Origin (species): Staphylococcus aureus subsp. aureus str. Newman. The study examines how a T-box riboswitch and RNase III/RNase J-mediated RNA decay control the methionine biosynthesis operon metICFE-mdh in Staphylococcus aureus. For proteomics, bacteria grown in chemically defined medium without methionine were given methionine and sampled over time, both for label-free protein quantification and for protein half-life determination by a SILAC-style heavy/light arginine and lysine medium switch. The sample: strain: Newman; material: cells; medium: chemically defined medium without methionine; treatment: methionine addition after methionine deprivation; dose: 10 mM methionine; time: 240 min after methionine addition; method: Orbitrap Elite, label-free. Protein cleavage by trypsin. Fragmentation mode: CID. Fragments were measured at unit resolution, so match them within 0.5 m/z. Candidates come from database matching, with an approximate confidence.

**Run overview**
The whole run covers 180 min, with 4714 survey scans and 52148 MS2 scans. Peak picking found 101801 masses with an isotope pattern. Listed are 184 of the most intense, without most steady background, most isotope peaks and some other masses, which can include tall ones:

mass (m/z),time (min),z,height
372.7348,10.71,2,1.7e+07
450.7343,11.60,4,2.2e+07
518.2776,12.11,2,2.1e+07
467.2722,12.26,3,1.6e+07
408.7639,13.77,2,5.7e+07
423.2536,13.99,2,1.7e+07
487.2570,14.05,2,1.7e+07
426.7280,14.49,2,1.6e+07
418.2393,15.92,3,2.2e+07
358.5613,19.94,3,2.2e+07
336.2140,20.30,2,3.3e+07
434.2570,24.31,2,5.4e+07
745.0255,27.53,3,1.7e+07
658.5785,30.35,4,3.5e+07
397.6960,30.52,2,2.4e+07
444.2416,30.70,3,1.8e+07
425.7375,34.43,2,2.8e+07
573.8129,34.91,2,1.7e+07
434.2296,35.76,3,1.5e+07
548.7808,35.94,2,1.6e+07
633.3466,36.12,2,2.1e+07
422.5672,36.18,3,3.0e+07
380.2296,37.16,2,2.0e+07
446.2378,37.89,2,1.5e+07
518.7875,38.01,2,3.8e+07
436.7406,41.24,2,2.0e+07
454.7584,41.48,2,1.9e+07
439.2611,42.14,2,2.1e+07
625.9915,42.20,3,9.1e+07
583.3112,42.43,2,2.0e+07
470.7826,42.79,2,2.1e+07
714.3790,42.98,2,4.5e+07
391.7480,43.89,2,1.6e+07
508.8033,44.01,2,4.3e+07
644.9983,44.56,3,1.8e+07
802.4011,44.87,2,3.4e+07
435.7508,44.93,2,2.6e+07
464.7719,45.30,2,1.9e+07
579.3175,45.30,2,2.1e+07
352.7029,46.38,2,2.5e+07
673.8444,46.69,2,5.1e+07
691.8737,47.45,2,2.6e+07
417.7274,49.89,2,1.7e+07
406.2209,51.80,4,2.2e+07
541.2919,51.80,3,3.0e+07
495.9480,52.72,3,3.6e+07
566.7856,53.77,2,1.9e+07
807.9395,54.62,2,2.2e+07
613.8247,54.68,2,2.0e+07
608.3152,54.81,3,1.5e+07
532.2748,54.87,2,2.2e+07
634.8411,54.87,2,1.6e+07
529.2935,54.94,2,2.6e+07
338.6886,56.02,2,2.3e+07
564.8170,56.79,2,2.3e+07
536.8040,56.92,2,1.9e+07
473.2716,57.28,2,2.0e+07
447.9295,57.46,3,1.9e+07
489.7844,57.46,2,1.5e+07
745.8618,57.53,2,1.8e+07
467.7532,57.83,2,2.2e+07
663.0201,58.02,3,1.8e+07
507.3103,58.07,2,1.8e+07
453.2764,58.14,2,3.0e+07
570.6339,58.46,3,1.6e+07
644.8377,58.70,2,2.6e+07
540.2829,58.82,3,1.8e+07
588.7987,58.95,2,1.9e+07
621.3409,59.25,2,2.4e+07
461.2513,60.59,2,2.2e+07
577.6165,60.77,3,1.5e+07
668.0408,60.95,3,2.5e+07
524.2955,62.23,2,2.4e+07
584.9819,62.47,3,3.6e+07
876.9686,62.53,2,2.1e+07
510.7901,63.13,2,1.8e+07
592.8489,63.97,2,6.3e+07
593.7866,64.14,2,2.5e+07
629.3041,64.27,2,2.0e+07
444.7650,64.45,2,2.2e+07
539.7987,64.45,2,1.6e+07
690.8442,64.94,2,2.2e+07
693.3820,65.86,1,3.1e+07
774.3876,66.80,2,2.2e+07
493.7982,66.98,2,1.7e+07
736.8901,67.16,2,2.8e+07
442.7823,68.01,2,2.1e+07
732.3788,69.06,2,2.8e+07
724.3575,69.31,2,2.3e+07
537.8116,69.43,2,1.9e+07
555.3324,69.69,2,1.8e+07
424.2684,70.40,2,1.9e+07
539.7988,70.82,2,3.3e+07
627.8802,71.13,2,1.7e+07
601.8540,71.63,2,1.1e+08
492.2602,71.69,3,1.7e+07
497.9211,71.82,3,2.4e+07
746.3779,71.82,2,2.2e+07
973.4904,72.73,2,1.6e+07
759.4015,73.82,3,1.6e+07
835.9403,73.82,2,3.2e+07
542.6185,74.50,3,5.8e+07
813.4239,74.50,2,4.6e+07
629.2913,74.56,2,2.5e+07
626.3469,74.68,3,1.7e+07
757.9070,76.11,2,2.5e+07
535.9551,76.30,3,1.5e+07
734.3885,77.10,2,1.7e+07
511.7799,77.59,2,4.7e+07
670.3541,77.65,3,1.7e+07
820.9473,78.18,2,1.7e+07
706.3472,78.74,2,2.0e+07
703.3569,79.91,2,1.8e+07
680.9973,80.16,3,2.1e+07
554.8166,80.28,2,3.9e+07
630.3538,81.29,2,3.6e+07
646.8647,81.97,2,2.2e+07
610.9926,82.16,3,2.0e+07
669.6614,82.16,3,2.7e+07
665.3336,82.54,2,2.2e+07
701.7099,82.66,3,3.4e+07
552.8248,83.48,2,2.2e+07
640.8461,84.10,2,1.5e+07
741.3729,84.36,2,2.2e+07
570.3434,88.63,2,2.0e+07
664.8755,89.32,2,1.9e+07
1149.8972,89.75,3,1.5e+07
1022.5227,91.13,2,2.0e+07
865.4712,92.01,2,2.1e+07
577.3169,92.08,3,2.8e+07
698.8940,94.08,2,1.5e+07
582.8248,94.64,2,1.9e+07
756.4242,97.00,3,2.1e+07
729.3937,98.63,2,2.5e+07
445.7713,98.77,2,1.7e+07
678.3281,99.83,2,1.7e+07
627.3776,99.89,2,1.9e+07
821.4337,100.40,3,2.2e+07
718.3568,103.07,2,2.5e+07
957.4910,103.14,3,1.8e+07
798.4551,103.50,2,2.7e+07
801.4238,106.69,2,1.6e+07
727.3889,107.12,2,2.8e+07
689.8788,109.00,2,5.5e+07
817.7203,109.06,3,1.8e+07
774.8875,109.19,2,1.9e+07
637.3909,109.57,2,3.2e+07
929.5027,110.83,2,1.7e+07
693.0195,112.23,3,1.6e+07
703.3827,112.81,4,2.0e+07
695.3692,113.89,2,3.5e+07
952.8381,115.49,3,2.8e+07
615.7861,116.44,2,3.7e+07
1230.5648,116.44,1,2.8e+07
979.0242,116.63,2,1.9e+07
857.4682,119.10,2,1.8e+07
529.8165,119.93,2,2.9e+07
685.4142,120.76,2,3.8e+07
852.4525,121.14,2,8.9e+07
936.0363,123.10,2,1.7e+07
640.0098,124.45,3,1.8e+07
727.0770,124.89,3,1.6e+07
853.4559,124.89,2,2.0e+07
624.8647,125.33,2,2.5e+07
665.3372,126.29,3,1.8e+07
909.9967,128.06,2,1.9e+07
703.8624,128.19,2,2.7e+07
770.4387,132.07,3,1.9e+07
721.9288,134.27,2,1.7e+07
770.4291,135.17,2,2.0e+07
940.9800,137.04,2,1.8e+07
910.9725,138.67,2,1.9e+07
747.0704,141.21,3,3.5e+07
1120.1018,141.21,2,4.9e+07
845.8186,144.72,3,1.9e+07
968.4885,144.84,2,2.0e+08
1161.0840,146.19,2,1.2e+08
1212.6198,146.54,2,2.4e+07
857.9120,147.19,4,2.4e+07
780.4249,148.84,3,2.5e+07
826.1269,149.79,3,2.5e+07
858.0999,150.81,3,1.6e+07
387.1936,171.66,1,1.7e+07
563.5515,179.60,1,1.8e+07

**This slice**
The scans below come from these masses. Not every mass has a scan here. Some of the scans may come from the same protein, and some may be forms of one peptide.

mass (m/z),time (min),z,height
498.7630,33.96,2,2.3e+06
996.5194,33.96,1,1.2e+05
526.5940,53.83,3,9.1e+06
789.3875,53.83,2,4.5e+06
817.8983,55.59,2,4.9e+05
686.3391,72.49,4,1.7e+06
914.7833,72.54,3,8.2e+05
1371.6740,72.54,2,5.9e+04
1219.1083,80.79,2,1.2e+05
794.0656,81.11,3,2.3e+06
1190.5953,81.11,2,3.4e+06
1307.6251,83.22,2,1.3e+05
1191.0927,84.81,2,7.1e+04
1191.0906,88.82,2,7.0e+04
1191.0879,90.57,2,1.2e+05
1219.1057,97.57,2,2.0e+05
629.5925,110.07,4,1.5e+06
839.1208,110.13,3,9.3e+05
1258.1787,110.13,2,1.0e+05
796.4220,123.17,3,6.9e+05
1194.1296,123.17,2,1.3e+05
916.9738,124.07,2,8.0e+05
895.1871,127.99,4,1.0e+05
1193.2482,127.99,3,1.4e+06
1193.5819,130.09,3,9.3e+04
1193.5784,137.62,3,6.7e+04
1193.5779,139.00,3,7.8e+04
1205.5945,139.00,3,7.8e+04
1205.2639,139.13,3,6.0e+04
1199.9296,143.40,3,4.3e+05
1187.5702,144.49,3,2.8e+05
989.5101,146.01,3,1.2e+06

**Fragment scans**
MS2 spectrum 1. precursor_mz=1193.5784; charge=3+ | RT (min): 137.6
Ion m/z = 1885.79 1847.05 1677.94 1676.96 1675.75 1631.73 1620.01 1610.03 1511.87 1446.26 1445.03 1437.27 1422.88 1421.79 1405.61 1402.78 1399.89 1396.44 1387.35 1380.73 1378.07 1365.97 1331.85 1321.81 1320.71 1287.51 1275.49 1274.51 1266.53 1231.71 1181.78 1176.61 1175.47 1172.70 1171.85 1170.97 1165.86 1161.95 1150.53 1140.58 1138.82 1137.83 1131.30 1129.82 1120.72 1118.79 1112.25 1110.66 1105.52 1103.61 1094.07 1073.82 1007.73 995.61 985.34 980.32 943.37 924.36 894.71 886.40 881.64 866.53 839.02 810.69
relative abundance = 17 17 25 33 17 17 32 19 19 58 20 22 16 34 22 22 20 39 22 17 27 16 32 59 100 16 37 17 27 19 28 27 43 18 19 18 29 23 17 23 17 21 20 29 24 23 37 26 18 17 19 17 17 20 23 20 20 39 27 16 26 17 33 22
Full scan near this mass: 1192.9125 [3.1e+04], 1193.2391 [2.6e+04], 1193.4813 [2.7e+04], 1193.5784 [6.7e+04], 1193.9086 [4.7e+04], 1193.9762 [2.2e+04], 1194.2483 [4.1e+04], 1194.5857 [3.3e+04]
Candidate: QTAAQFGDFHVMVN(deam)NAGLGPTTPIDTITEEQFK
Confidence in the match: 35%
Alternatives: QTAAQFGDFHVMVNN(deam)AGLGPTTPIDTITEEQFK (25%); QTAAQFGDFHVMVNNAGLGPTTPIDTITEEQFK isolated at M+1 (15%); QTAAQ(deam)FGDFHVMVNNAGLGPTTPIDTITEEQFK (5%)
Peak annotations for the first candidate:
810.69 → y14(2+)
839.02 → y15(2+)
894.71 → y7
924.36 → y17(2+)
995.61 → y8
1103.61 → b10
1110.66 → y9
1320.71 → y11
1321.81 → y11 13C
1380.73 → y25(2+)
1399.89 → b27(2+)
1421.79 → y12
1422.88 → y12 13C
1620.01 → y14
1675.75 → y31(2+)
1676.96 → y15
1677.94 → y15 13C
1847.05 → y17

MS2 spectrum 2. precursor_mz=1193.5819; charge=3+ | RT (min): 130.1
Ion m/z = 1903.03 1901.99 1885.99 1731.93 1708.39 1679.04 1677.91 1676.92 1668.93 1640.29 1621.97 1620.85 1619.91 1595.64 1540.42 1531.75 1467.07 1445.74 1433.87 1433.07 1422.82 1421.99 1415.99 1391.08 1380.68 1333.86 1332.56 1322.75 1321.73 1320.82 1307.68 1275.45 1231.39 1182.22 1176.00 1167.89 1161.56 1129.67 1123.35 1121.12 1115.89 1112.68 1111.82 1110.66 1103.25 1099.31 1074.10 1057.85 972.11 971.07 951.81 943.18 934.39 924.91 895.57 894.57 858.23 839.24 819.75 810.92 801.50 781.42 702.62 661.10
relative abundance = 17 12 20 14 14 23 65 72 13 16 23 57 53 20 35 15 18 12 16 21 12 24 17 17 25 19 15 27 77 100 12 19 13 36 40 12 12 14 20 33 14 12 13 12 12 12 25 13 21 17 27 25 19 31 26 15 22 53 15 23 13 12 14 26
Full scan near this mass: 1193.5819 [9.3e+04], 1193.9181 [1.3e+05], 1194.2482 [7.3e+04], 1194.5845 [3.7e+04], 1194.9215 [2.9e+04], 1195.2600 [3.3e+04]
Candidate: QTAAQFGDFHVMVNNAGLGPTTPIDTITEEQ(deam)FK
Confidence in the match: 20%
Alternatives: QTAAQFGDFHVMVNN(deam)AGLGPTTPIDTITEEQFK (15%); QTAAQFGDFHVMVN(deam)NAGLGPTTPIDTITEEQFK (10%); QTAAQFGDFHVMVNNAGLGPTTPIDTITEEQFK isolated at M+1 (5%)
Peak annotations for the first candidate:
801.50 → b8-H2O
895.57 → y7
924.91 → y17(2+)
951.81 → b18(2+)
971.07 → b19-H2O(2+)
1074.10 → y20(2+)
1129.67 → b22(2+)
1321.73 → y11
1322.75 → y11 13C
1333.86 → b26-H2O(2+) or b12
1380.68 → y25(2+)
1422.82 → y12
1467.07 → y27(2+)
1540.42 → y28(2+)
1620.85 → y14
1621.97 → y14 13C
1677.91 → y15
1679.04 → y15 13C
1731.93 → b16
1901.99 → b18
1903.03 → b18 13C

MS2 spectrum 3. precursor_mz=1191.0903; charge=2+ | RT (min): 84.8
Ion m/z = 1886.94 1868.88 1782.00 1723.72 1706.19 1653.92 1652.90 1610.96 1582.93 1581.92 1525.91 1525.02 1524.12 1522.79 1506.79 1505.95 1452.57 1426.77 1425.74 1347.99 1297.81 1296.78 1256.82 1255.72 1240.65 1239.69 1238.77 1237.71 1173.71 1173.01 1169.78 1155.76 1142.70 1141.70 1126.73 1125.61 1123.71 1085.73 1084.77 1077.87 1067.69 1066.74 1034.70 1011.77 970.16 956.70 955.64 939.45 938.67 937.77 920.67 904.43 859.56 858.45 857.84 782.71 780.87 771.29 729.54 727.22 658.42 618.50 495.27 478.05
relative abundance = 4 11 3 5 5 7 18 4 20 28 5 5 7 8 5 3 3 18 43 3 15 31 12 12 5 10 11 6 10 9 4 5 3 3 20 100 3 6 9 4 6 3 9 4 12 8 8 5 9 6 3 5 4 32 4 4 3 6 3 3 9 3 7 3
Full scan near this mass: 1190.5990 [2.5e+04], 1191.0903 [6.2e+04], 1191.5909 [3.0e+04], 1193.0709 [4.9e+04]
Candidate: IINATSQAGVEGN(deam)PGLSLYC(cam)STK
Confidence in the match: 95%
Peak annotations:
658.42 → y5
771.29 → y6
782.71 → b8-NH3
858.45 → y7
859.56 → y7 13C
937.77 → b10-H2O
938.67 → b10-NH3
955.64 → b10
1066.74 → b11-H2O
1067.69 → b11-NH3
1084.77 → b11
1085.73 → b11 13C
1123.71 → b12-H2O
1125.61 → y10
1126.73 → y10 13C
1141.70 → b12
1238.77 → b13-H2O
1256.82 → b13
1505.95 → b16-H2O
1506.79 → b16-NH3
1524.12 → b16
1525.02 → b16 13C
1525.91 → y14
1610.96 → b17
1706.19 → b18-H2O
1782.00 → y17
1868.88 → y18
1886.94 → b19

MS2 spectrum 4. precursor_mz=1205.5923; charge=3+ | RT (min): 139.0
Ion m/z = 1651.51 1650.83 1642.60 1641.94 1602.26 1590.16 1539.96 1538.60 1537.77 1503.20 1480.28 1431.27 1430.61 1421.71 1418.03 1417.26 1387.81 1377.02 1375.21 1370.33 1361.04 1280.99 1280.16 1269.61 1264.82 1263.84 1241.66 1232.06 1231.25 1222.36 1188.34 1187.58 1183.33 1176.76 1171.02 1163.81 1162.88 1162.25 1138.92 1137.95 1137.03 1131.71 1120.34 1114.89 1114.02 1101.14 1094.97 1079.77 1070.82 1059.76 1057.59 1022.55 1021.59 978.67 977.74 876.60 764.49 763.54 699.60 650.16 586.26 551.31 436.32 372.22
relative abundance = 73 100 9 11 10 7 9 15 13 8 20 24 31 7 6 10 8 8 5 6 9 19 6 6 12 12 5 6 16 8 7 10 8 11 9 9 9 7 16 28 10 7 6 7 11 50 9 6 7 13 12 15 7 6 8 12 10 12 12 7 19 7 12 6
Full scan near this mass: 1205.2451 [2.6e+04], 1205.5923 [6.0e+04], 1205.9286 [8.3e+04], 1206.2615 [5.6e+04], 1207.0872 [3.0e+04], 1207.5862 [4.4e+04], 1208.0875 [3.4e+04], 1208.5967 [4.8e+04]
Candidate: VSQPEDVSNVVSFLAGKDSDYITGQ(deam)TIIVDGGM(ox)R
Confidence in the match: 40%
Peak annotations:
436.32 → y4
551.31 → y5
763.54 → y7
876.60 → y8
977.74 → y9
978.67 → y9 13C
1057.59 → y20(2+)
1101.14 → y31(3+)
1114.02 → y21(2+)
1187.58 → y22(2+)
1222.36 → y23-H2O(2+)
1231.25 → y23(2+)
1241.66 → b12
1280.99 → y24(2+)
1370.33 → b26(2+)
1430.61 → y27(2+)
1480.28 → y28(2+)
1537.77 → y29(2+)
1602.26 → y30(2+)
1641.94 → y31-H2O(2+)
1650.83 → y31(2+)

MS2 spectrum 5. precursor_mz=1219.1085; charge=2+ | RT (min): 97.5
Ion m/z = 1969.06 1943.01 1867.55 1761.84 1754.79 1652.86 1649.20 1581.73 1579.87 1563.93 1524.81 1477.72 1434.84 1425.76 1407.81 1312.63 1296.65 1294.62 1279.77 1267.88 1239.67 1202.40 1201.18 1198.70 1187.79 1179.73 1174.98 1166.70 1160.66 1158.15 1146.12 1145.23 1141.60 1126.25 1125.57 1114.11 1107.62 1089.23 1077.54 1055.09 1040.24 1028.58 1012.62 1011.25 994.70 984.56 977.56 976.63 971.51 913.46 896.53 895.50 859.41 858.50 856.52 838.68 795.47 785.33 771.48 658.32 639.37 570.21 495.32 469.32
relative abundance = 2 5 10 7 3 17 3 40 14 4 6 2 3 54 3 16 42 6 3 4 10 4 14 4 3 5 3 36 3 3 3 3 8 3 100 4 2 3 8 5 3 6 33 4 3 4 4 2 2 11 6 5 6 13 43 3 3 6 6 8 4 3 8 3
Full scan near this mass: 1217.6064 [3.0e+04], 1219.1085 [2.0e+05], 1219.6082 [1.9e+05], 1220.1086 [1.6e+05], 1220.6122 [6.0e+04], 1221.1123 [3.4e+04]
Compared with scan 3, the neutral mass is about 56.04 Da heavier. The peaks in common include that scan's y5, y6, y7 and y10. Moved by the same mass: that scan's b13 to 1312.63, b16 to 1579.87, b19 to 1943.01, y14 to 1581.73 (y15 here).
Candidate: (cam)-IINATSQAGVEGNPGLSLYC(cam)STK
Confidence in the match: 70%
Peak annotations:
469.32 → b4
495.32 → y4
639.37 → b6-H2O
658.32 → y5
771.48 → y6
785.33 → b7
856.52 → b8
858.50 → y7
859.41 → y7 13C
895.50 → b9-H2O
896.53 → b9-NH3
913.46 → b9
971.51 → y8
984.56 → a10
994.70 → b10-H2O
1012.62 → b10
1028.58 → y9
1077.54 → y21(2+)
1107.62 → y10-H2O
1125.57 → y10
1141.60 → b11
1198.70 → b12
1239.67 → y11
1294.62 → b13-H2O
1296.65 → y12
1312.63 → b13
1407.81 → y13-H2O
1425.76 → y13
1524.81 → y14
1563.93 → y15-H2O
1579.87 → b16
1581.73 → y15
1652.86 → y16
1943.01 → b19
1969.06 → y19

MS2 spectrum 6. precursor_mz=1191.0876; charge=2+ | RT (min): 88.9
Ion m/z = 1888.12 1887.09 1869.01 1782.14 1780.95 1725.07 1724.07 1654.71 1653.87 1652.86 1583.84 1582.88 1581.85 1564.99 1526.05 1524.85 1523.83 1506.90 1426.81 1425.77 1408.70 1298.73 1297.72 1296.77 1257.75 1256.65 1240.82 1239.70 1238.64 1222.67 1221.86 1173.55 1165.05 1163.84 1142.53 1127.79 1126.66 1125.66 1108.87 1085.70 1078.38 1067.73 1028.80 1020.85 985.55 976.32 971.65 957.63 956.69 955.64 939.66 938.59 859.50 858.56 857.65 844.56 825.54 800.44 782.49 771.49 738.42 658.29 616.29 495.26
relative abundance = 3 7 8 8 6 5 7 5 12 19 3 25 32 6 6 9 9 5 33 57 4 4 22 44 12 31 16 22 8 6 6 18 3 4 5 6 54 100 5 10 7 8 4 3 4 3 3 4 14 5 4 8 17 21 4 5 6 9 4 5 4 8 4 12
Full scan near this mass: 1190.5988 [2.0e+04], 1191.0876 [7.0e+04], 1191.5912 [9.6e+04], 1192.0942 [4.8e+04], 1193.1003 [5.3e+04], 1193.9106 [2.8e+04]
Same precursor as scan 3, but 4 min later. A modification may sit on another residue here, which would move the fragments between the two sites. Shared peaks include scan 3's b13, b16, b19, y5, y6, y7, y10 and y17.
Candidate: IINATSQ(deam)AGVEGNPGLSLYC(cam)STK
Confidence in the match: 60%
Alternatives: IIN(deam)ATSQAGVEGNPGLSLYC(cam)STK (30%)
Peak annotations for the first candidate:
495.26 → y4
658.29 → y5
771.49 → y6
782.49 → b8-H2O
800.44 → b8
857.65 → b9
858.56 → y7
938.59 → b10-H2O
956.69 → b10
957.63 → b10 13C
971.65 → y8
985.55 → y19(2+)
1028.80 → y9
1067.73 → b11-H2O
1078.38 → y21(2+)
1085.70 → b11
1125.66 → y10
1126.66 → y10 13C
1142.53 → b12
1221.86 → y11-H2O
1238.64 → b13-H2O
1239.70 → y11
1240.82 → y11 13C
1256.65 → b13
1257.75 → b13 13C
1296.77 → y12
1297.72 → y12 13C
1408.70 → y13-NH3
1425.77 → y13
1426.81 → y13 13C
1523.83 → b16
1581.85 → y15
1582.88 → y15 13C
1652.86 → y16
1653.87 → y16 13C
1724.07 → b18
1725.07 → b18 13C
1782.14 → y17
1887.09 → b19
1888.12 → b19 13C

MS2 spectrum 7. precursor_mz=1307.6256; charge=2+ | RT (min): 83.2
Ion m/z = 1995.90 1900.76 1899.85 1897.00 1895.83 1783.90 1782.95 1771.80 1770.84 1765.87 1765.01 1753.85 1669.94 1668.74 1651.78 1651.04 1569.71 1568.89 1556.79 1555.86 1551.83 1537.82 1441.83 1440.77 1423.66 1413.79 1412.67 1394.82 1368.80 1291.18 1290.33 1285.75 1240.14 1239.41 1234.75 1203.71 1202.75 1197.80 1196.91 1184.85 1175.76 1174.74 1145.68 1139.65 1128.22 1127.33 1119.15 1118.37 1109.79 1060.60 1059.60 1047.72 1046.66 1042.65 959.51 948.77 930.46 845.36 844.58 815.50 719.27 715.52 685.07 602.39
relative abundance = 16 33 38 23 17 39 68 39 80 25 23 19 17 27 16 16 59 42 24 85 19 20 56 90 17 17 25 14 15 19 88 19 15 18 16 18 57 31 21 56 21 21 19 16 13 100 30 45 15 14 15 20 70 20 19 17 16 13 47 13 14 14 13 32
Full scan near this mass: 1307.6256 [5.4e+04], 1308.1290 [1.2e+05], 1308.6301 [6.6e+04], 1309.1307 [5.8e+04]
Candidate: FVDNNEINIDHTGVSDELGGQGVGK
Confidence in the match: 99%
Peak annotations:
602.39 → y7
715.52 → y8
719.27 → b6
815.50 → b7-NH3
844.58 → y9
948.77 → y19(2+)
959.51 → y10
1042.65 → b9-NH3
1046.66 → y11
1047.72 → y11 13C
1059.60 → b9
1127.33 → y22(2+)
1145.68 → y12
1174.74 → b10
1184.85 → y23(2+)
1202.75 → y13
1203.71 → y13 13C
1285.75 → y14-H2O
1394.82 → b12-H2O
1412.67 → b12
1413.79 → b12 13C
1423.66 → y15-NH3
1440.77 → y15
1441.83 → y15 13C
1537.82 → y16-H2O
1551.83 → b14-NH3
1555.86 → y16
1556.79 → y16 13C
1568.89 → b14
1651.78 → y17-NH3
1668.74 → y17
1753.85 → b16-NH3
1765.01 → y18-H2O
1765.87 → y18-H2O 13C
1770.84 → b16
1771.80 → b16 13C
1782.95 → y18
1783.90 → y18 13C
1895.83 → y19
1897.00 → y19 13C
1899.85 → b17
1900.76 → b17 13C
1995.90 → b18-NH3

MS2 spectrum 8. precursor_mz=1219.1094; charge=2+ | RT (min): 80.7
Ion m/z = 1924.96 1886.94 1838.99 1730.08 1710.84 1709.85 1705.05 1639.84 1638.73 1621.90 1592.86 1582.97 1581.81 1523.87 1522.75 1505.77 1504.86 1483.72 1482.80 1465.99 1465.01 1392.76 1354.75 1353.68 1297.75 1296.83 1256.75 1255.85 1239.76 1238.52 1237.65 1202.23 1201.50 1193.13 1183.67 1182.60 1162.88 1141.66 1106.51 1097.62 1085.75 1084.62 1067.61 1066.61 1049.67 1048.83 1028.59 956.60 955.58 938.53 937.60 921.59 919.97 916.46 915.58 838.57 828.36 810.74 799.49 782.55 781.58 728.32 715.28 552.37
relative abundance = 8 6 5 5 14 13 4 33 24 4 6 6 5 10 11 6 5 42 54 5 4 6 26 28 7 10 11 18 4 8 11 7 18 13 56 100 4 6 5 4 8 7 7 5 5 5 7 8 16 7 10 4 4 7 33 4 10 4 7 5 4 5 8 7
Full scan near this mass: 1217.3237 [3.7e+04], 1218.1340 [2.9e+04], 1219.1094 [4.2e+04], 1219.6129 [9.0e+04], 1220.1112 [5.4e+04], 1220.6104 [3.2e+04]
Candidate: no confident match

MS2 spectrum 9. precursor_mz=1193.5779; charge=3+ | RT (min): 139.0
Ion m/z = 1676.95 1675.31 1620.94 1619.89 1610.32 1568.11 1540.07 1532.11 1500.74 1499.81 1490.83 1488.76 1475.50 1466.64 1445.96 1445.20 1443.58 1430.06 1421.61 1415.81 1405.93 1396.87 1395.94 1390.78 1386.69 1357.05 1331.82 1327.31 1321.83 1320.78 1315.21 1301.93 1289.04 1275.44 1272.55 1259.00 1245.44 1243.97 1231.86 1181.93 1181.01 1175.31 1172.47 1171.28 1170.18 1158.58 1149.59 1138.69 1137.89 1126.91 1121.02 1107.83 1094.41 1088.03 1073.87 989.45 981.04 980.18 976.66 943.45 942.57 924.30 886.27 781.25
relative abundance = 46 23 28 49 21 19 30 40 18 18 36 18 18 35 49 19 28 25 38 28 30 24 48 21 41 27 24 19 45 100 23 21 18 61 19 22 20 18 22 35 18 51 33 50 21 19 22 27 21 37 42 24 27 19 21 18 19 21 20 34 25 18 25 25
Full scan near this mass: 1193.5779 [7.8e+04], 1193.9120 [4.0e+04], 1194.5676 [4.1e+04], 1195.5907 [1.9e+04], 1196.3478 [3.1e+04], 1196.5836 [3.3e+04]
Candidate: QTAAQFGDFHVMVNN(deam)AGLGPTTPIDTITEEQFK
Confidence in the match: 35%
Alternatives: QTAAQFGDFHVMVN(deam)NAGLGPTTPIDTITEEQFK (30%)
Peak annotations for the first candidate:
781.25 → y6
924.30 → y17(2+)
1320.78 → y11
1321.83 → y11 13C
1390.78 → b27-H2O(2+)
1415.81 → b13-NH3
1421.61 → y12
1466.64 → y27(2+)
1540.07 → y28(2+)
1619.89 → y14
1620.94 → y14 13C
1675.31 → y31(2+)
1676.95 → y15

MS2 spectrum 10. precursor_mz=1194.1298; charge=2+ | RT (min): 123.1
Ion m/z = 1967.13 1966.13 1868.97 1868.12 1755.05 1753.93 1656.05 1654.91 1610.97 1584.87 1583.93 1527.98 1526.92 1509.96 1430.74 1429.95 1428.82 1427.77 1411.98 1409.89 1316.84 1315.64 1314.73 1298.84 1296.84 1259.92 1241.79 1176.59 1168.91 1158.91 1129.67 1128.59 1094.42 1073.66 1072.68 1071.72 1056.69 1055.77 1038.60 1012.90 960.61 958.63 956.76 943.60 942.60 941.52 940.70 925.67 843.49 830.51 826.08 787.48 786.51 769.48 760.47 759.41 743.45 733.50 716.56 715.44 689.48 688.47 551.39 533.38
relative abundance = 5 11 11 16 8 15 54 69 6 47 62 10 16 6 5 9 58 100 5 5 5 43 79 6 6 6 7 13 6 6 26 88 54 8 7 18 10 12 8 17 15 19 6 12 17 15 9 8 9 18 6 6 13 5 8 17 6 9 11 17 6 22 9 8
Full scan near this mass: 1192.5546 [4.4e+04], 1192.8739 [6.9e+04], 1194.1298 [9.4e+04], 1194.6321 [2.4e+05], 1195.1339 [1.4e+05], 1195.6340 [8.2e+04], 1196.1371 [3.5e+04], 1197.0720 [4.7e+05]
Candidate: TVYGVNVAGVLWGIQAAHEQFK
Confidence in the match: 99%
Peak annotations:
533.38 → y4-H2O
551.39 → y4
688.47 → y5
689.48 → y5 13C
715.44 → b7-H2O
733.50 → b7
759.41 → y6
760.47 → y6 13C
786.51 → b8-H2O
830.51 → y7
843.49 → b9-H2O
925.67 → y17-H2O(2+)
941.52 → y8-NH3
942.60 → b10-H2O
958.63 → y8
960.61 → b10
1012.90 → y19(2+)
1055.77 → b11-H2O
1071.72 → y9
1072.68 → y9 13C
1073.66 → b11
1094.42 → y20(2+)
1128.59 → y10
1129.67 → y10 13C
1241.79 → b12-H2O
1259.92 → b12
1296.84 → y11-H2O
1298.84 → b13-H2O
1314.73 → y11
1315.64 → y11 13C
1409.89 → y12-H2O
1411.98 → b14-H2O
1427.77 → y12
1428.82 → y12 13C
1509.96 → y13-NH3
1526.92 → y13
1527.98 → y13 13C
1583.93 → y14
1584.87 → y14 13C
1610.97 → b16-H2O
1654.91 → y15
1656.05 → y15 13C
1753.93 → y16
1755.05 → y16 13C
1868.12 → y17
1868.97 → y17 13C
1966.13 → b19

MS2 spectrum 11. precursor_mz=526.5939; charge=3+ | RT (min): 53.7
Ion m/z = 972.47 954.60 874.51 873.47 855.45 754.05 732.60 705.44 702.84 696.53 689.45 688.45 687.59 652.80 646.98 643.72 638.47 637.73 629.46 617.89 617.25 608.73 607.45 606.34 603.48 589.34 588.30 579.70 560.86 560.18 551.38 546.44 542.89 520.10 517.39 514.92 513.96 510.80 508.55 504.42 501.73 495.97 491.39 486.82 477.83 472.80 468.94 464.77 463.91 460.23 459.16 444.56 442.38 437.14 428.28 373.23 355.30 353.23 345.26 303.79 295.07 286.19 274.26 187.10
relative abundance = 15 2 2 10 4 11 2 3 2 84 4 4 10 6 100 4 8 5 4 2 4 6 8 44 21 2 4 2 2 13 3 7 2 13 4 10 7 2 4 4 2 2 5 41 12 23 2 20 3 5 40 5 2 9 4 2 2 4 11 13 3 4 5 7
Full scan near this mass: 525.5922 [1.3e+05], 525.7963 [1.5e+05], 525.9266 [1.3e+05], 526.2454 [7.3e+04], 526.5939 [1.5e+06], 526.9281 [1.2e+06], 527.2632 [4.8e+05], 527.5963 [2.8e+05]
Candidate: ADVSNRDDVFNAVR
Confidence in the match: 99%
Peak annotations:
187.10 → b2
274.26 → y2
286.19 → b3
303.79 → y5(2+)
345.26 → y3
353.23 → y6(2+)
373.23 → b4
437.14 → b8(2+)
459.16 → y4
460.23 → y4 13C
464.77 → y12(3+)
477.83 → b9-H2O(2+)
486.82 → b9(2+)
546.44 → y9(2+)
560.18 → b10(2+)
603.48 → y10(2+)
606.34 → y5
607.45 → y5 13C
646.98 → y11(2+)
652.80 → b12(2+)
687.59 → y12-H2O(2+)
696.53 → y12(2+)
705.44 → y6
754.05 → y13(2+)
873.47 → b8
874.51 → b8 13C
972.47 → b9

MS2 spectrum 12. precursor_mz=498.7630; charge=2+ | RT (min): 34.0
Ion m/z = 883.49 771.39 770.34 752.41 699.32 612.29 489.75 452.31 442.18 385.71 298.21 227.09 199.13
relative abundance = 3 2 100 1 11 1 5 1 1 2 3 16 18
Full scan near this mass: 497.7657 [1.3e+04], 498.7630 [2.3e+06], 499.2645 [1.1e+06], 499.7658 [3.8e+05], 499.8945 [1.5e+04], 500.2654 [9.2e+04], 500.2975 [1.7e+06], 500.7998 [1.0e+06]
Candidate: IIASC(cam)SFAK
Confidence in the match: 99%
Peak annotations:
199.13 → a2
227.09 → b2
298.21 → b3
385.71 → y7(2+)
489.75 → precursor-H2O(2+)
612.29 → y5
699.32 → y6
752.41 → y7-H2O
770.34 → y7
771.39 → y7 13C
883.49 → y8

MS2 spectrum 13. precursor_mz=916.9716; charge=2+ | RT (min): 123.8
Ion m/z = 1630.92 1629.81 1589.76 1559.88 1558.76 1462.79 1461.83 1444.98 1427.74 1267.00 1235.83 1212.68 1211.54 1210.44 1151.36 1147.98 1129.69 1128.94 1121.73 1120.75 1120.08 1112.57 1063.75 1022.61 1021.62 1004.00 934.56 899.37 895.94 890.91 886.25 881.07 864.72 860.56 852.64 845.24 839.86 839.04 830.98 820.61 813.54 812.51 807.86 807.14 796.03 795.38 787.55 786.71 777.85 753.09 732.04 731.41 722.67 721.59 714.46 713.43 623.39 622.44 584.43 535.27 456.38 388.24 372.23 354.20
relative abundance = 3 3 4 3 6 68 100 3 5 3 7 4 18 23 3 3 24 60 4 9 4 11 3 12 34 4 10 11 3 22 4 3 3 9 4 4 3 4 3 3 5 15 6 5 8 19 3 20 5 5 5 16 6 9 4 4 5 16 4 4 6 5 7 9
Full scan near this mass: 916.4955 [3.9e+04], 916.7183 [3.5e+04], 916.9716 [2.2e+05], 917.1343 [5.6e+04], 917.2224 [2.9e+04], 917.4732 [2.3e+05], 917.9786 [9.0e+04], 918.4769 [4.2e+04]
Candidate: (cam)-VSQPEDVSNVVSFLAGK
Confidence in the match: 90%
Peak annotations:
354.20 → b3-H2O
372.23 → b3
388.24 → y4
535.27 → y5
622.44 → y6
623.39 → y6 13C
713.43 → b6
721.59 → y7
731.41 → y14(2+)
786.71 → y15-H2O(2+)
795.38 → b7-NH3
812.51 → b7
813.54 → b7 13C
820.61 → y8
839.04 → y16(2+)
899.37 → b8
934.56 → y9
1021.62 → y10
1022.61 → y10 13C
1112.57 → b10
1120.75 → y11
1121.73 → y11 13C
1235.83 → y12
1427.74 → b13-H2O
1461.83 → y14
1462.79 → y14 13C
1558.76 → b14
1559.88 → b14 13C
1589.76 → y15
1629.81 → b15
1630.92 → b15 13C

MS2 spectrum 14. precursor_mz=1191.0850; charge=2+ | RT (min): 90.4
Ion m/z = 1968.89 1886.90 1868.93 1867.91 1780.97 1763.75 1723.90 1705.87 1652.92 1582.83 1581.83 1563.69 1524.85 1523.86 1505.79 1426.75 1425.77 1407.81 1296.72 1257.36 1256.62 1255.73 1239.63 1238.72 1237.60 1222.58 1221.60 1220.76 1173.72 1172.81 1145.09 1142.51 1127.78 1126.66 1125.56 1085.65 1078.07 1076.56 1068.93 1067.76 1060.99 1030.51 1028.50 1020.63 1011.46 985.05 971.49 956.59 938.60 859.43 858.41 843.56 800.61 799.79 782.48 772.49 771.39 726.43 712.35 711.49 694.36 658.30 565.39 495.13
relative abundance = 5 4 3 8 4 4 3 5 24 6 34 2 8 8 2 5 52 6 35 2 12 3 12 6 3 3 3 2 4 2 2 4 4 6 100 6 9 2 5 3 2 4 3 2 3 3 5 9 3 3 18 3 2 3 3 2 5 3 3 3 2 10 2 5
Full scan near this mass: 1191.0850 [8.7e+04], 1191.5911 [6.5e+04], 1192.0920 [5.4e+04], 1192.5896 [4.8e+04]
The same precursor as scan 3, but 6 min later. A modification may sit on another residue here, which would move the fragments between the two sites. Recurring here: scan 3's b13, b16, b19, y5, y6, y7 and y10.
Candidate: IIN(deam)ATSQAGVEGNPGLSLYC(cam)STK
Confidence in the match: 95%
Peak annotations:
495.13 → y4
658.30 → y5
711.49 → b7-H2O
712.35 → b7-NH3
771.39 → y6
858.41 → y7
859.43 → y7 13C
938.60 → b10-H2O
956.59 → b10
971.49 → y8
985.05 → y19(2+)
1020.63 → y20(2+)
1028.50 → y9
1078.07 → y21(2+)
1085.65 → b11
1125.56 → y10
1126.66 → y10 13C
1142.51 → b12
1221.60 → y11-H2O
1238.72 → b13-H2O
1239.63 → y11
1256.62 → b13
1296.72 → y12
1407.81 → y13-H2O
1425.77 → y13
1426.75 → y13 13C
1505.79 → b16-H2O
1523.86 → b16
1563.69 → y15-H2O
1581.83 → y15
1652.92 → y16
1705.87 → b18-H2O
1723.90 → b18
1780.97 → y17
1867.91 → y18
1886.90 → b19
1968.89 → y19

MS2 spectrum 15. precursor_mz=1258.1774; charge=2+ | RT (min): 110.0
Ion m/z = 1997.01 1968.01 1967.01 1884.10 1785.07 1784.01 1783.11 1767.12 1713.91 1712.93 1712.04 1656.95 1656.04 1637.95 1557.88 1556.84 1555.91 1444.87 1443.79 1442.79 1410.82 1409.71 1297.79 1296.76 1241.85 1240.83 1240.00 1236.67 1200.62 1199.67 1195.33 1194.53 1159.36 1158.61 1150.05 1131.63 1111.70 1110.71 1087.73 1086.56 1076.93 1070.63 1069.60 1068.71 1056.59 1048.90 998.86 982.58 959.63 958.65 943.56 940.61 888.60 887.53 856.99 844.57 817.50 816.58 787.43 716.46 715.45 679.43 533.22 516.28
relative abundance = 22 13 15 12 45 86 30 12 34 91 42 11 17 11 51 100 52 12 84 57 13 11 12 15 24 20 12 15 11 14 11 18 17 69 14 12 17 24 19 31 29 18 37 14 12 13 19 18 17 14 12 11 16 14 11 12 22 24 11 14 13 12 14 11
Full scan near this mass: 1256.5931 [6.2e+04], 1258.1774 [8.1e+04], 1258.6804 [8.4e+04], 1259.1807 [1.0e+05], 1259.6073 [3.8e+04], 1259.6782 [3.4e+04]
Against scan 10, the neutral mass is about 128.10 Da heavier. Moved by the same mass: scan 10's y4 to 679.43 (y5 here), y5 to 816.58 (y6 here), y6 to 887.53 (y7 here), y7 to 958.65 (y8 here), y8 to 1086.56 (y9 here).
Candidate: TVYGVNVAGVLWGIQAAHEQFKK
Confidence in the match: 99%
Peak annotations:
679.43 → y5
715.45 → b7-H2O
716.46 → b7-NH3
787.43 → b8-NH3
816.58 → y6
844.57 → b9-NH3
887.53 → y7
940.61 → y8-H2O
943.56 → b10-NH3
958.65 → y8
998.86 → y18(2+)
1056.59 → b11-NH3
1068.71 → y9-H2O
1069.60 → y9-NH3
1070.63 → y9-NH3 13C
1076.93 → y20(2+)
1086.56 → y9
1087.73 → y9 13C
1158.61 → y21(2+)
1199.67 → y10
1200.62 → y10 13C
1241.85 → b12-H2O
1442.79 → y12
1555.91 → y13
1637.95 → y14-NH3
1712.04 → y15
1783.11 → y16

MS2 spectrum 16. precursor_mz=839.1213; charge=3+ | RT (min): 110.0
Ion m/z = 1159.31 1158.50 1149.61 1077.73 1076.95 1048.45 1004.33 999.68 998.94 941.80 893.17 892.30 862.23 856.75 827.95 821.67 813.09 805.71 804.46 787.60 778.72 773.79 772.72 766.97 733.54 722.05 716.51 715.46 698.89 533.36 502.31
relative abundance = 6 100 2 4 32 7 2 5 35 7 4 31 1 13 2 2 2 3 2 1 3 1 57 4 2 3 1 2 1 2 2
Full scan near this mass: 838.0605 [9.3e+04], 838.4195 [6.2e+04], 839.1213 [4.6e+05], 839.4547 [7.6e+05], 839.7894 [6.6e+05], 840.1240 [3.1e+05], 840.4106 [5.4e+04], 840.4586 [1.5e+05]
The same neutral mass as scan 15, at another charge and at about the same time. Shared peaks include scan 15's y18(2+), y20(2+) and y21(2+).
Candidate: TVYGVNVAGVLWGIQAAHEQFKK
Confidence in the match: 90%
Peak annotations:
533.36 → y4-NH3
722.05 → y12(2+)
772.72 → y21(3+)
778.72 → y13(2+)
804.46 → b8
856.75 → y15(2+)
892.30 → y16(2+)
941.80 → y17(2+)
998.94 → y18(2+)
1048.45 → y19(2+)
1076.95 → y20(2+)
1158.50 → y21(2+)

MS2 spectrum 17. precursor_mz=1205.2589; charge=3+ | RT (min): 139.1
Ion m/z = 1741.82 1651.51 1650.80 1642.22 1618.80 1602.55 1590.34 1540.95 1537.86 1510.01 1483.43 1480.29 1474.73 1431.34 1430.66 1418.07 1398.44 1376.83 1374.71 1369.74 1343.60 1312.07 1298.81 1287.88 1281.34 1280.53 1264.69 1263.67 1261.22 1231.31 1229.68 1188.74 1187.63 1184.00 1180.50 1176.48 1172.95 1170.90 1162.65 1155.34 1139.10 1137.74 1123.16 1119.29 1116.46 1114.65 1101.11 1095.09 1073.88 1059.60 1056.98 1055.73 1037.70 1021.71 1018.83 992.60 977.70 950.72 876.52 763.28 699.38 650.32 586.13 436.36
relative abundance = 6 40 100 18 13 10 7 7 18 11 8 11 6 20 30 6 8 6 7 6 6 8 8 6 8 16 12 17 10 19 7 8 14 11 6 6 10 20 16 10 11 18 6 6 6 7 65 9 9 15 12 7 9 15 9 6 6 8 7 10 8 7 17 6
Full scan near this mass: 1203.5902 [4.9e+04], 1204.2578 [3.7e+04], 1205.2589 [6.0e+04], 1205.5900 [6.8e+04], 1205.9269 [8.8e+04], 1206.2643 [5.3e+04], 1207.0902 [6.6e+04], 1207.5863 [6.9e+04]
Candidate: VSQPEDVSNVVSFLAGKDSDYITGQTIIVDGGM(ox)R
Confidence in the match: 99%
Peak annotations:
436.36 → y4
650.32 → y6
763.28 → y7
876.52 → y8
977.70 → y9
1021.71 → y19(2+)
1055.73 → b10
1056.98 → y20(2+)
1162.65 → y11
1263.67 → y12
1264.69 → y12 13C
1280.53 → y24(2+)
1369.74 → b26(2+)
1376.83 → y13
1430.66 → y27(2+)
1618.80 → b31(2+)
1650.80 → y31(2+)
1741.82 → y16

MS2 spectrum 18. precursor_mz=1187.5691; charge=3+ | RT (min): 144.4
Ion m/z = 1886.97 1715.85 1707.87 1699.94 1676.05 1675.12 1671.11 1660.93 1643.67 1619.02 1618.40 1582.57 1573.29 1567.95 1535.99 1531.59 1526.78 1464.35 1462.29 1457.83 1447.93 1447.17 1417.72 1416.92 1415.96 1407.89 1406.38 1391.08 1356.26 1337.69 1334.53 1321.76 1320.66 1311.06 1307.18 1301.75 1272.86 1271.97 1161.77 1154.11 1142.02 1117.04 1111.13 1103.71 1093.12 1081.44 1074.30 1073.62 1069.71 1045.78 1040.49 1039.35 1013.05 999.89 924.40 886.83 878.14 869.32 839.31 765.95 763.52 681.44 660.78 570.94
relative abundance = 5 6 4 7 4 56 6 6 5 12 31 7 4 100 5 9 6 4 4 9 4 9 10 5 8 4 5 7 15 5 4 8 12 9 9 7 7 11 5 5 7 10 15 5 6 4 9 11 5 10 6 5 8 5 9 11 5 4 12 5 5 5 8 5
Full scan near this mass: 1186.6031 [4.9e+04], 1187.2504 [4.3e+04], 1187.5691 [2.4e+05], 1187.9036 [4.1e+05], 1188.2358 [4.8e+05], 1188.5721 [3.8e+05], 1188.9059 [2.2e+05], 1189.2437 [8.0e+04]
Candidate: (pyro)-QTAAQFGDFHVMVNNAGLGPTTPIDTITEEQFK
Confidence in the match: 90%
Peak annotations:
660.78 → y11(2+)
839.31 → y15(2+)
886.83 → b17(2+) or y16-H2O(2+)
924.40 → y17(2+)
1073.62 → y20(2+)
1111.13 → y31-H2O(3+)
1117.04 → y31(3+)
1320.66 → y11
1321.76 → y11 13C
1643.67 → b15
1675.12 → y31(2+)
1707.87 → b32(2+)

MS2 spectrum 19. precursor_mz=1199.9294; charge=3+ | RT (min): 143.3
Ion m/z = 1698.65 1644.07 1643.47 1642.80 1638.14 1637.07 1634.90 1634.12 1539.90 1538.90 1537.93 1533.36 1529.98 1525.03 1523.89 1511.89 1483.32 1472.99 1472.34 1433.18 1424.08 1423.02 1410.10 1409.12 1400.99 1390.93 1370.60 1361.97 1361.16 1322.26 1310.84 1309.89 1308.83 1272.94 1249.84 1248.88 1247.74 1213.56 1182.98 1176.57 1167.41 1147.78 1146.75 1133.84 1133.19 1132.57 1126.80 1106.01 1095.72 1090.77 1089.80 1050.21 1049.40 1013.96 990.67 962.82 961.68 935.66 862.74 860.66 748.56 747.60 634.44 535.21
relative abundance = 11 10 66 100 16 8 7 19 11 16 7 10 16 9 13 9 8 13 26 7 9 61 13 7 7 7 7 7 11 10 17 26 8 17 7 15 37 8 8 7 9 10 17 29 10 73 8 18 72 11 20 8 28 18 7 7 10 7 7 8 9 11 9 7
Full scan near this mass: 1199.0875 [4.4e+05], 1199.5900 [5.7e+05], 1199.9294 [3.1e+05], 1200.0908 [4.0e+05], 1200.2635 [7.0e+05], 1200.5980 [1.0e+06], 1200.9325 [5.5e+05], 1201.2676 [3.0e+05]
Relative to scan 17, the neutral mass is about 15.99 Da lighter. Shifted by that mass: that scan's y6 to 634.44, y7 to 747.60, y8 to 860.66, y9 to 961.68, y11 to 1146.75.
Candidate: VSQPEDVSNVVSFLAGKDSDYITGQTIIVDGGMR
Confidence in the match: 90%
Peak annotations:
535.21 → y5
634.44 → y6
747.60 → y7
860.66 → y8
961.68 → y9
962.82 → y9 13C
1049.40 → y20(2+)
1089.80 → y10
1090.77 → y10 13C
1106.01 → y21(2+)
1146.75 → y11
1147.78 → y11 13C
1176.57 → b22(2+)
1247.74 → y12
1248.88 → y12 13C
1523.89 → y14
1525.03 → y14 13C
1638.14 → b32-H2O(2+)
1642.80 → y31(2+)

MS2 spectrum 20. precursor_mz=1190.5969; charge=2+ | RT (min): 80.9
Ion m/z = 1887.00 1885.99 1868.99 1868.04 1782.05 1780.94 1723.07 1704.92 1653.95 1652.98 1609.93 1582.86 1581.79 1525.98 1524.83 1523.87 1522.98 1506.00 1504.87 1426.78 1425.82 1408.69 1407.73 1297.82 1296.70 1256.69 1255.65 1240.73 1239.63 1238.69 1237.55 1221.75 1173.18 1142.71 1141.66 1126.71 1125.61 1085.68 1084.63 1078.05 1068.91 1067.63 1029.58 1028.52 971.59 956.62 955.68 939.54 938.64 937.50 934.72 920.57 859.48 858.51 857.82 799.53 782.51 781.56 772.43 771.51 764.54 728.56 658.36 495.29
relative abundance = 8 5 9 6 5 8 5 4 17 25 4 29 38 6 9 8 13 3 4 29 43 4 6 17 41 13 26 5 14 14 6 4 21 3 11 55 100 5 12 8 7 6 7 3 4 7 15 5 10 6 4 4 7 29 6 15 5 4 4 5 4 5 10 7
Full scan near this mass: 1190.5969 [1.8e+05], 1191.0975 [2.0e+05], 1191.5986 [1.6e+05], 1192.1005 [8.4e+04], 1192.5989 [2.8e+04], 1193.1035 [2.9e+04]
Against scan 14, the neutral mass is about 0.98 Da lighter. Shared peaks include that scan's y9, y10, y11, y12, y13, y15, y16 and y17.
Candidate: IINATSQAGVEGNPGLSLYC(cam)STK
Confidence in the match: 99%
Peak annotations:
658.36 → y5
728.56 → b7
781.56 → b8-H2O
782.51 → b8-NH3
799.53 → b8
858.51 → y7
859.48 → y7 13C
934.72 → y18(2+)
937.50 → b10-H2O
938.64 → b10-NH3
939.54 → b10-NH3 13C
955.68 → b10
956.62 → b10 13C
971.59 → y8
1028.52 → y9
1067.63 → b11-NH3
1084.63 → b11
1085.68 → b11 13C
1125.61 → y10
1126.71 → y10 13C
1141.66 → b12
1142.71 → b12 13C
1221.75 → y11-H2O
1238.69 → b13-NH3
1239.63 → y11
1240.73 → y11 13C
1255.65 → b13
1256.69 → b13 13C
1296.70 → y12
1297.82 → y12 13C
1407.73 → y13-H2O
1425.82 → y13
1426.78 → y13 13C
1504.87 → b16-H2O
1506.00 → b16-H2O 13C
1522.98 → b16
1523.87 → b16 13C
1524.83 → y14
1525.98 → y14 13C
1581.79 → y15
1582.86 → y15 13C
1609.93 → b17
1652.98 → y16
1653.95 → y16 13C
1704.92 → b18-H2O
1723.07 → b18
1780.94 → y17
1782.05 → y17 13C
1868.99 → b19-NH3
1885.99 → b19

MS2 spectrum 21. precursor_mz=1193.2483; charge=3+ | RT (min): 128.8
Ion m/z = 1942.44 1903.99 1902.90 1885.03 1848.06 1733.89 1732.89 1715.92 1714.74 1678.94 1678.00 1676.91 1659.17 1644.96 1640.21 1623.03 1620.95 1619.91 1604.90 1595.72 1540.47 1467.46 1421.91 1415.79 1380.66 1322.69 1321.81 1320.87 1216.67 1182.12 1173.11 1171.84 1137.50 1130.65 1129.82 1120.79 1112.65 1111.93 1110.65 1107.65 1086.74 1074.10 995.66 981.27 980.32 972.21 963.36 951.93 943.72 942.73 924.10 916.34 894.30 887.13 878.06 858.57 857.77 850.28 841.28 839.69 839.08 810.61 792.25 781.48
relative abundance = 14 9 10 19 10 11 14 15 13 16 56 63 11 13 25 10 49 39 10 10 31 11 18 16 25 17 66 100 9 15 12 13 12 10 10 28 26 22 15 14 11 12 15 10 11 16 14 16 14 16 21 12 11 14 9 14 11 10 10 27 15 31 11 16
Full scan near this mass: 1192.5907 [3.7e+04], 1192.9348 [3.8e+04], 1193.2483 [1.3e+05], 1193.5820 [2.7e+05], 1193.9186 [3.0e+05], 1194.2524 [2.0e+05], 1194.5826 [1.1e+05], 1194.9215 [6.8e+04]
Against scan 18, the neutral mass is about 17.04 Da heavier. Shared peaks include that scan's y11, y15(2+) and y17(2+).
Candidate: QTAAQFGDFHVMVNNAGLGPTTPIDTITEEQFK
Confidence in the match: 90%
Peak annotations:
781.48 → y6
810.61 → y14(2+)
839.08 → y15(2+)
924.10 → y17(2+)
942.73 → b18-H2O(2+)
980.32 → b19(2+)
995.66 → y8
1110.65 → y9
1120.79 → b22-H2O(2+)
1129.82 → b22(2+)
1320.87 → y11
1321.81 → y11 13C
1421.91 → y12
1619.91 → y14
1676.91 → y15
1678.00 → y15 13C

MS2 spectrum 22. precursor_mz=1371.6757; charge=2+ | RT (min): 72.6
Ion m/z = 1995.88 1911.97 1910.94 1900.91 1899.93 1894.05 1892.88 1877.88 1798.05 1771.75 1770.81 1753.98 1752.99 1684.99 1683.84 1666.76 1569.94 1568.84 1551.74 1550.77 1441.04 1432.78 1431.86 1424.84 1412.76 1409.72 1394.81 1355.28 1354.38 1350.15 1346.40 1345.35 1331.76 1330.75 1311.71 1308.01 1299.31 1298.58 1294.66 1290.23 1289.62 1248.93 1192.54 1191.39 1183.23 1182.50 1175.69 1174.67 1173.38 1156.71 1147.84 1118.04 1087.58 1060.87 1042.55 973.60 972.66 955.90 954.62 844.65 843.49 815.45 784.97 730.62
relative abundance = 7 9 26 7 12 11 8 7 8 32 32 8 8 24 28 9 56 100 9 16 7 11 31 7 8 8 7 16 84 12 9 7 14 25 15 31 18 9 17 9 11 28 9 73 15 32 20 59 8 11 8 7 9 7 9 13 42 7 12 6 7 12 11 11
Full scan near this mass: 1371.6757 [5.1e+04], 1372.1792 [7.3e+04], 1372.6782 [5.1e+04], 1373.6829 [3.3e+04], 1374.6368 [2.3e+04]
Compared with scan 7, the neutral mass is about 128.10 Da heavier. The peaks in common include that scan's b12, b16 and b17. Shifted by that mass: that scan's y7 to 730.62 (y8 here), y8 to 843.49 (y9 here), y9 to 972.66 (y10 here), y10 to 1087.58 (y11 here), y11 to 1174.67 (y12 here).
Candidate: FVDNNEINIDHTGVSDELGGQGVGKK
Confidence in the match: 99%
Peak annotations:
730.62 → y8
784.97 → y16(2+) or b14(2+)
815.45 → b7-NH3
843.49 → y9
954.62 → y10-H2O
955.90 → y19(2+)
972.66 → y10
973.60 → y10 13C
1042.55 → b9-NH3
1087.58 → y11
1174.67 → y12
1175.69 → y12 13C
1191.39 → y23(2+)
1248.93 → y24(2+)
1294.66 → b11-NH3
1298.58 → b25(2+) or y25(2+)
1311.71 → b11
1330.75 → y14
1331.76 → y14 13C
1394.81 → b12-H2O
1412.76 → b12
1431.86 → y15
1432.78 → y15 13C
1550.77 → b14-H2O
1568.84 → y16
1569.94 → y16 13C
1666.76 → y17-NH3
1683.84 → y17
1684.99 → y17 13C
1770.81 → b16
1771.75 → b16 13C
1892.88 → y19-H2O
1894.05 → y19-NH3
1899.93 → b17
1900.91 → b17 13C
1910.94 → y19
1911.97 → y19 13C
1995.88 → b18-NH3

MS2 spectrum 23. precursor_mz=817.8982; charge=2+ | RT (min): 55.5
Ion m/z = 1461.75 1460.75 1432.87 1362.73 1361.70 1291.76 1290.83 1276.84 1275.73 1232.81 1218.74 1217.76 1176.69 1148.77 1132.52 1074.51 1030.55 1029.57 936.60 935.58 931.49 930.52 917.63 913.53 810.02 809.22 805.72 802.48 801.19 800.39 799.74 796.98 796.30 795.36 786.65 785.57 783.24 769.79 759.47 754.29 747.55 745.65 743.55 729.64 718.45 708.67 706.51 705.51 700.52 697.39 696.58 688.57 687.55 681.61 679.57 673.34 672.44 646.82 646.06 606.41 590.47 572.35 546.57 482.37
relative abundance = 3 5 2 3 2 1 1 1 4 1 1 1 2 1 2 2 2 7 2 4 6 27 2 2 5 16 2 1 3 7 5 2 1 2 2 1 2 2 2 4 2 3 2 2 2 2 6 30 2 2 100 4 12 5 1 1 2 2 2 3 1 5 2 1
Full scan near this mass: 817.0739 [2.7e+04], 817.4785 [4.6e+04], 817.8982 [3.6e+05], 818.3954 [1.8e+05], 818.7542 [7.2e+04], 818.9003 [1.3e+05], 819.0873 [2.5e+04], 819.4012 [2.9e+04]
Compared with scan 11, the neutral mass is about 57.02 Da heavier. The peaks in common include that scan's y5, y6 and y12(2+). Moved by the same mass: scan 11's b8 to 930.52, b9 to 1029.57.
Candidate: (cam)-ADVSNRDDVFNAVR
Confidence in the match: 80%
Peak annotations:
606.41 → y5
687.55 → y6-H2O or y12-H2O(2+)
696.58 → y12(2+)
705.51 → y6
706.51 → y6 13C
809.22 → precursor-H2O(2+)
913.53 → b8-NH3
930.52 → b8
931.49 → b8 13C
935.58 → y8
936.60 → y8 13C
1029.57 → b9
1030.55 → b9 13C
1275.73 → y11-NH3
1276.84 → y11-NH3 13C
1361.70 → b12
1460.75 → b13
1461.75 → b13 13C

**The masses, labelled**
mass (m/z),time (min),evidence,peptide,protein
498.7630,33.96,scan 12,IIASC(cam)SFAK,"Acetyltransferase, GNAT family protein (A0A0H3KAG0)"
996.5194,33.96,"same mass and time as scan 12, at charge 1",IIASC(cam)SFAK,"Acetyltransferase, GNAT family protein (A0A0H3KAG0)"
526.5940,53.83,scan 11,ADVSNRDDVFNAVR,butA
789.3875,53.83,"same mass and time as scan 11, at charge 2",ADVSNRDDVFNAVR,butA
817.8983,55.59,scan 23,(cam)-ADVSNRDDVFNAVR (uncertain),"butA, if the peptide is right"
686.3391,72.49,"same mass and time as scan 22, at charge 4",FVDNNEINIDHTGVSDELGGQGVGKK,"Acetyltransferase, GNAT family protein (A0A0H3KAG0)"
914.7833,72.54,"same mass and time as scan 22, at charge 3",FVDNNEINIDHTGVSDELGGQGVGKK,"Acetyltransferase, GNAT family protein (A0A0H3KAG0)"
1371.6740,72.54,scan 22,FVDNNEINIDHTGVSDELGGQGVGKK,"Acetyltransferase, GNAT family protein (A0A0H3KAG0)"
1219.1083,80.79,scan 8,unknown,-
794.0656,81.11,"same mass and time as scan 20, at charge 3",IINATSQAGVEGNPGLSLYC(cam)STK,butA
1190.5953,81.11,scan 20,IINATSQAGVEGNPGLSLYC(cam)STK,butA
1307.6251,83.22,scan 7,FVDNNEINIDHTGVSDELGGQGVGK,"Acetyltransferase, GNAT family protein (A0A0H3KAG0)"
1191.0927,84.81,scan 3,IINATSQAGVEGN(deam)PGLSLYC(cam)STK,butA
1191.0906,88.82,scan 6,IINATSQ(deam)AGVEGNPGLSLYC(cam)STK (site uncertain),butA
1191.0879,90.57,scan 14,IIN(deam)ATSQAGVEGNPGLSLYC(cam)STK,butA
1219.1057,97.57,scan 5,(cam)-IINATSQAGVEGNPGLSLYC(cam)STK (uncertain),"butA, if the peptide is right"
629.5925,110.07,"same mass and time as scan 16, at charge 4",TVYGVNVAGVLWGIQAAHEQFKK,butA
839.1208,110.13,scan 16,TVYGVNVAGVLWGIQAAHEQFKK,butA
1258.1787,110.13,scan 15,TVYGVNVAGVLWGIQAAHEQFKK,butA
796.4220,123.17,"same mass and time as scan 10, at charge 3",TVYGVNVAGVLWGIQAAHEQFK,butA
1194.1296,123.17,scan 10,TVYGVNVAGVLWGIQAAHEQFK,butA
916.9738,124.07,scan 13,(cam)-VSQPEDVSNVVSFLAGK,butA
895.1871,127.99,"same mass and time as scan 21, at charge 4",QTAAQFGDFHVMVNNAGLGPTTPIDTITEEQFK,butA
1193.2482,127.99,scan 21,QTAAQFGDFHVMVNNAGLGPTTPIDTITEEQFK,butA
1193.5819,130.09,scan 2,QTAAQFGDFHVMVNNAGLGPTTPIDTITEEQ(deam)FK (only a guess),"butA, if the peptide is right"
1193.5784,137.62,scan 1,QTAAQFGDFHVMVN(deam)NAGLGPTTPIDTITEEQFK (modification uncertain),butA
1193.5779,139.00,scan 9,QTAAQFGDFHVMVNN(deam)AGLGPTTPIDTITEEQFK (only a guess),"butA, if the peptide is right"
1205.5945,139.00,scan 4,VSQPEDVSNVVSFLAGKDSDYITGQ(deam)TIIVDGGM(ox)R (only a guess),"butA, if the peptide is right"
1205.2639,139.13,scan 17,VSQPEDVSNVVSFLAGKDSDYITGQTIIVDGGM(ox)R,butA
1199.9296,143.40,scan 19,VSQPEDVSNVVSFLAGKDSDYITGQTIIVDGGMR,butA
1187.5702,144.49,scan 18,(pyro)-QTAAQFGDFHVMVNNAGLGPTTPIDTITEEQFK,butA
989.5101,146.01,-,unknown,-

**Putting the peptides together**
- Scans 1, 3, 6, 10, 11, 13, 14, 15, 16, 17, 18, 19, 20 and 21: 7 peptides of Diacetyl reductase [(S)-acetoin forming] (butA, P66775). These scans cover residues 60-129, 136-158 and 223-256 of its 258 residues. Scans 2, 4, 5, 9 and 23 may belong here too.
- Scans 7, 12 and 22: 3 peptides of Acetyltransferase, GNAT family protein (NWMN_2419, A0A0H3KAG0). These scans cover residues 33-58 and 74-82 of its 97 residues.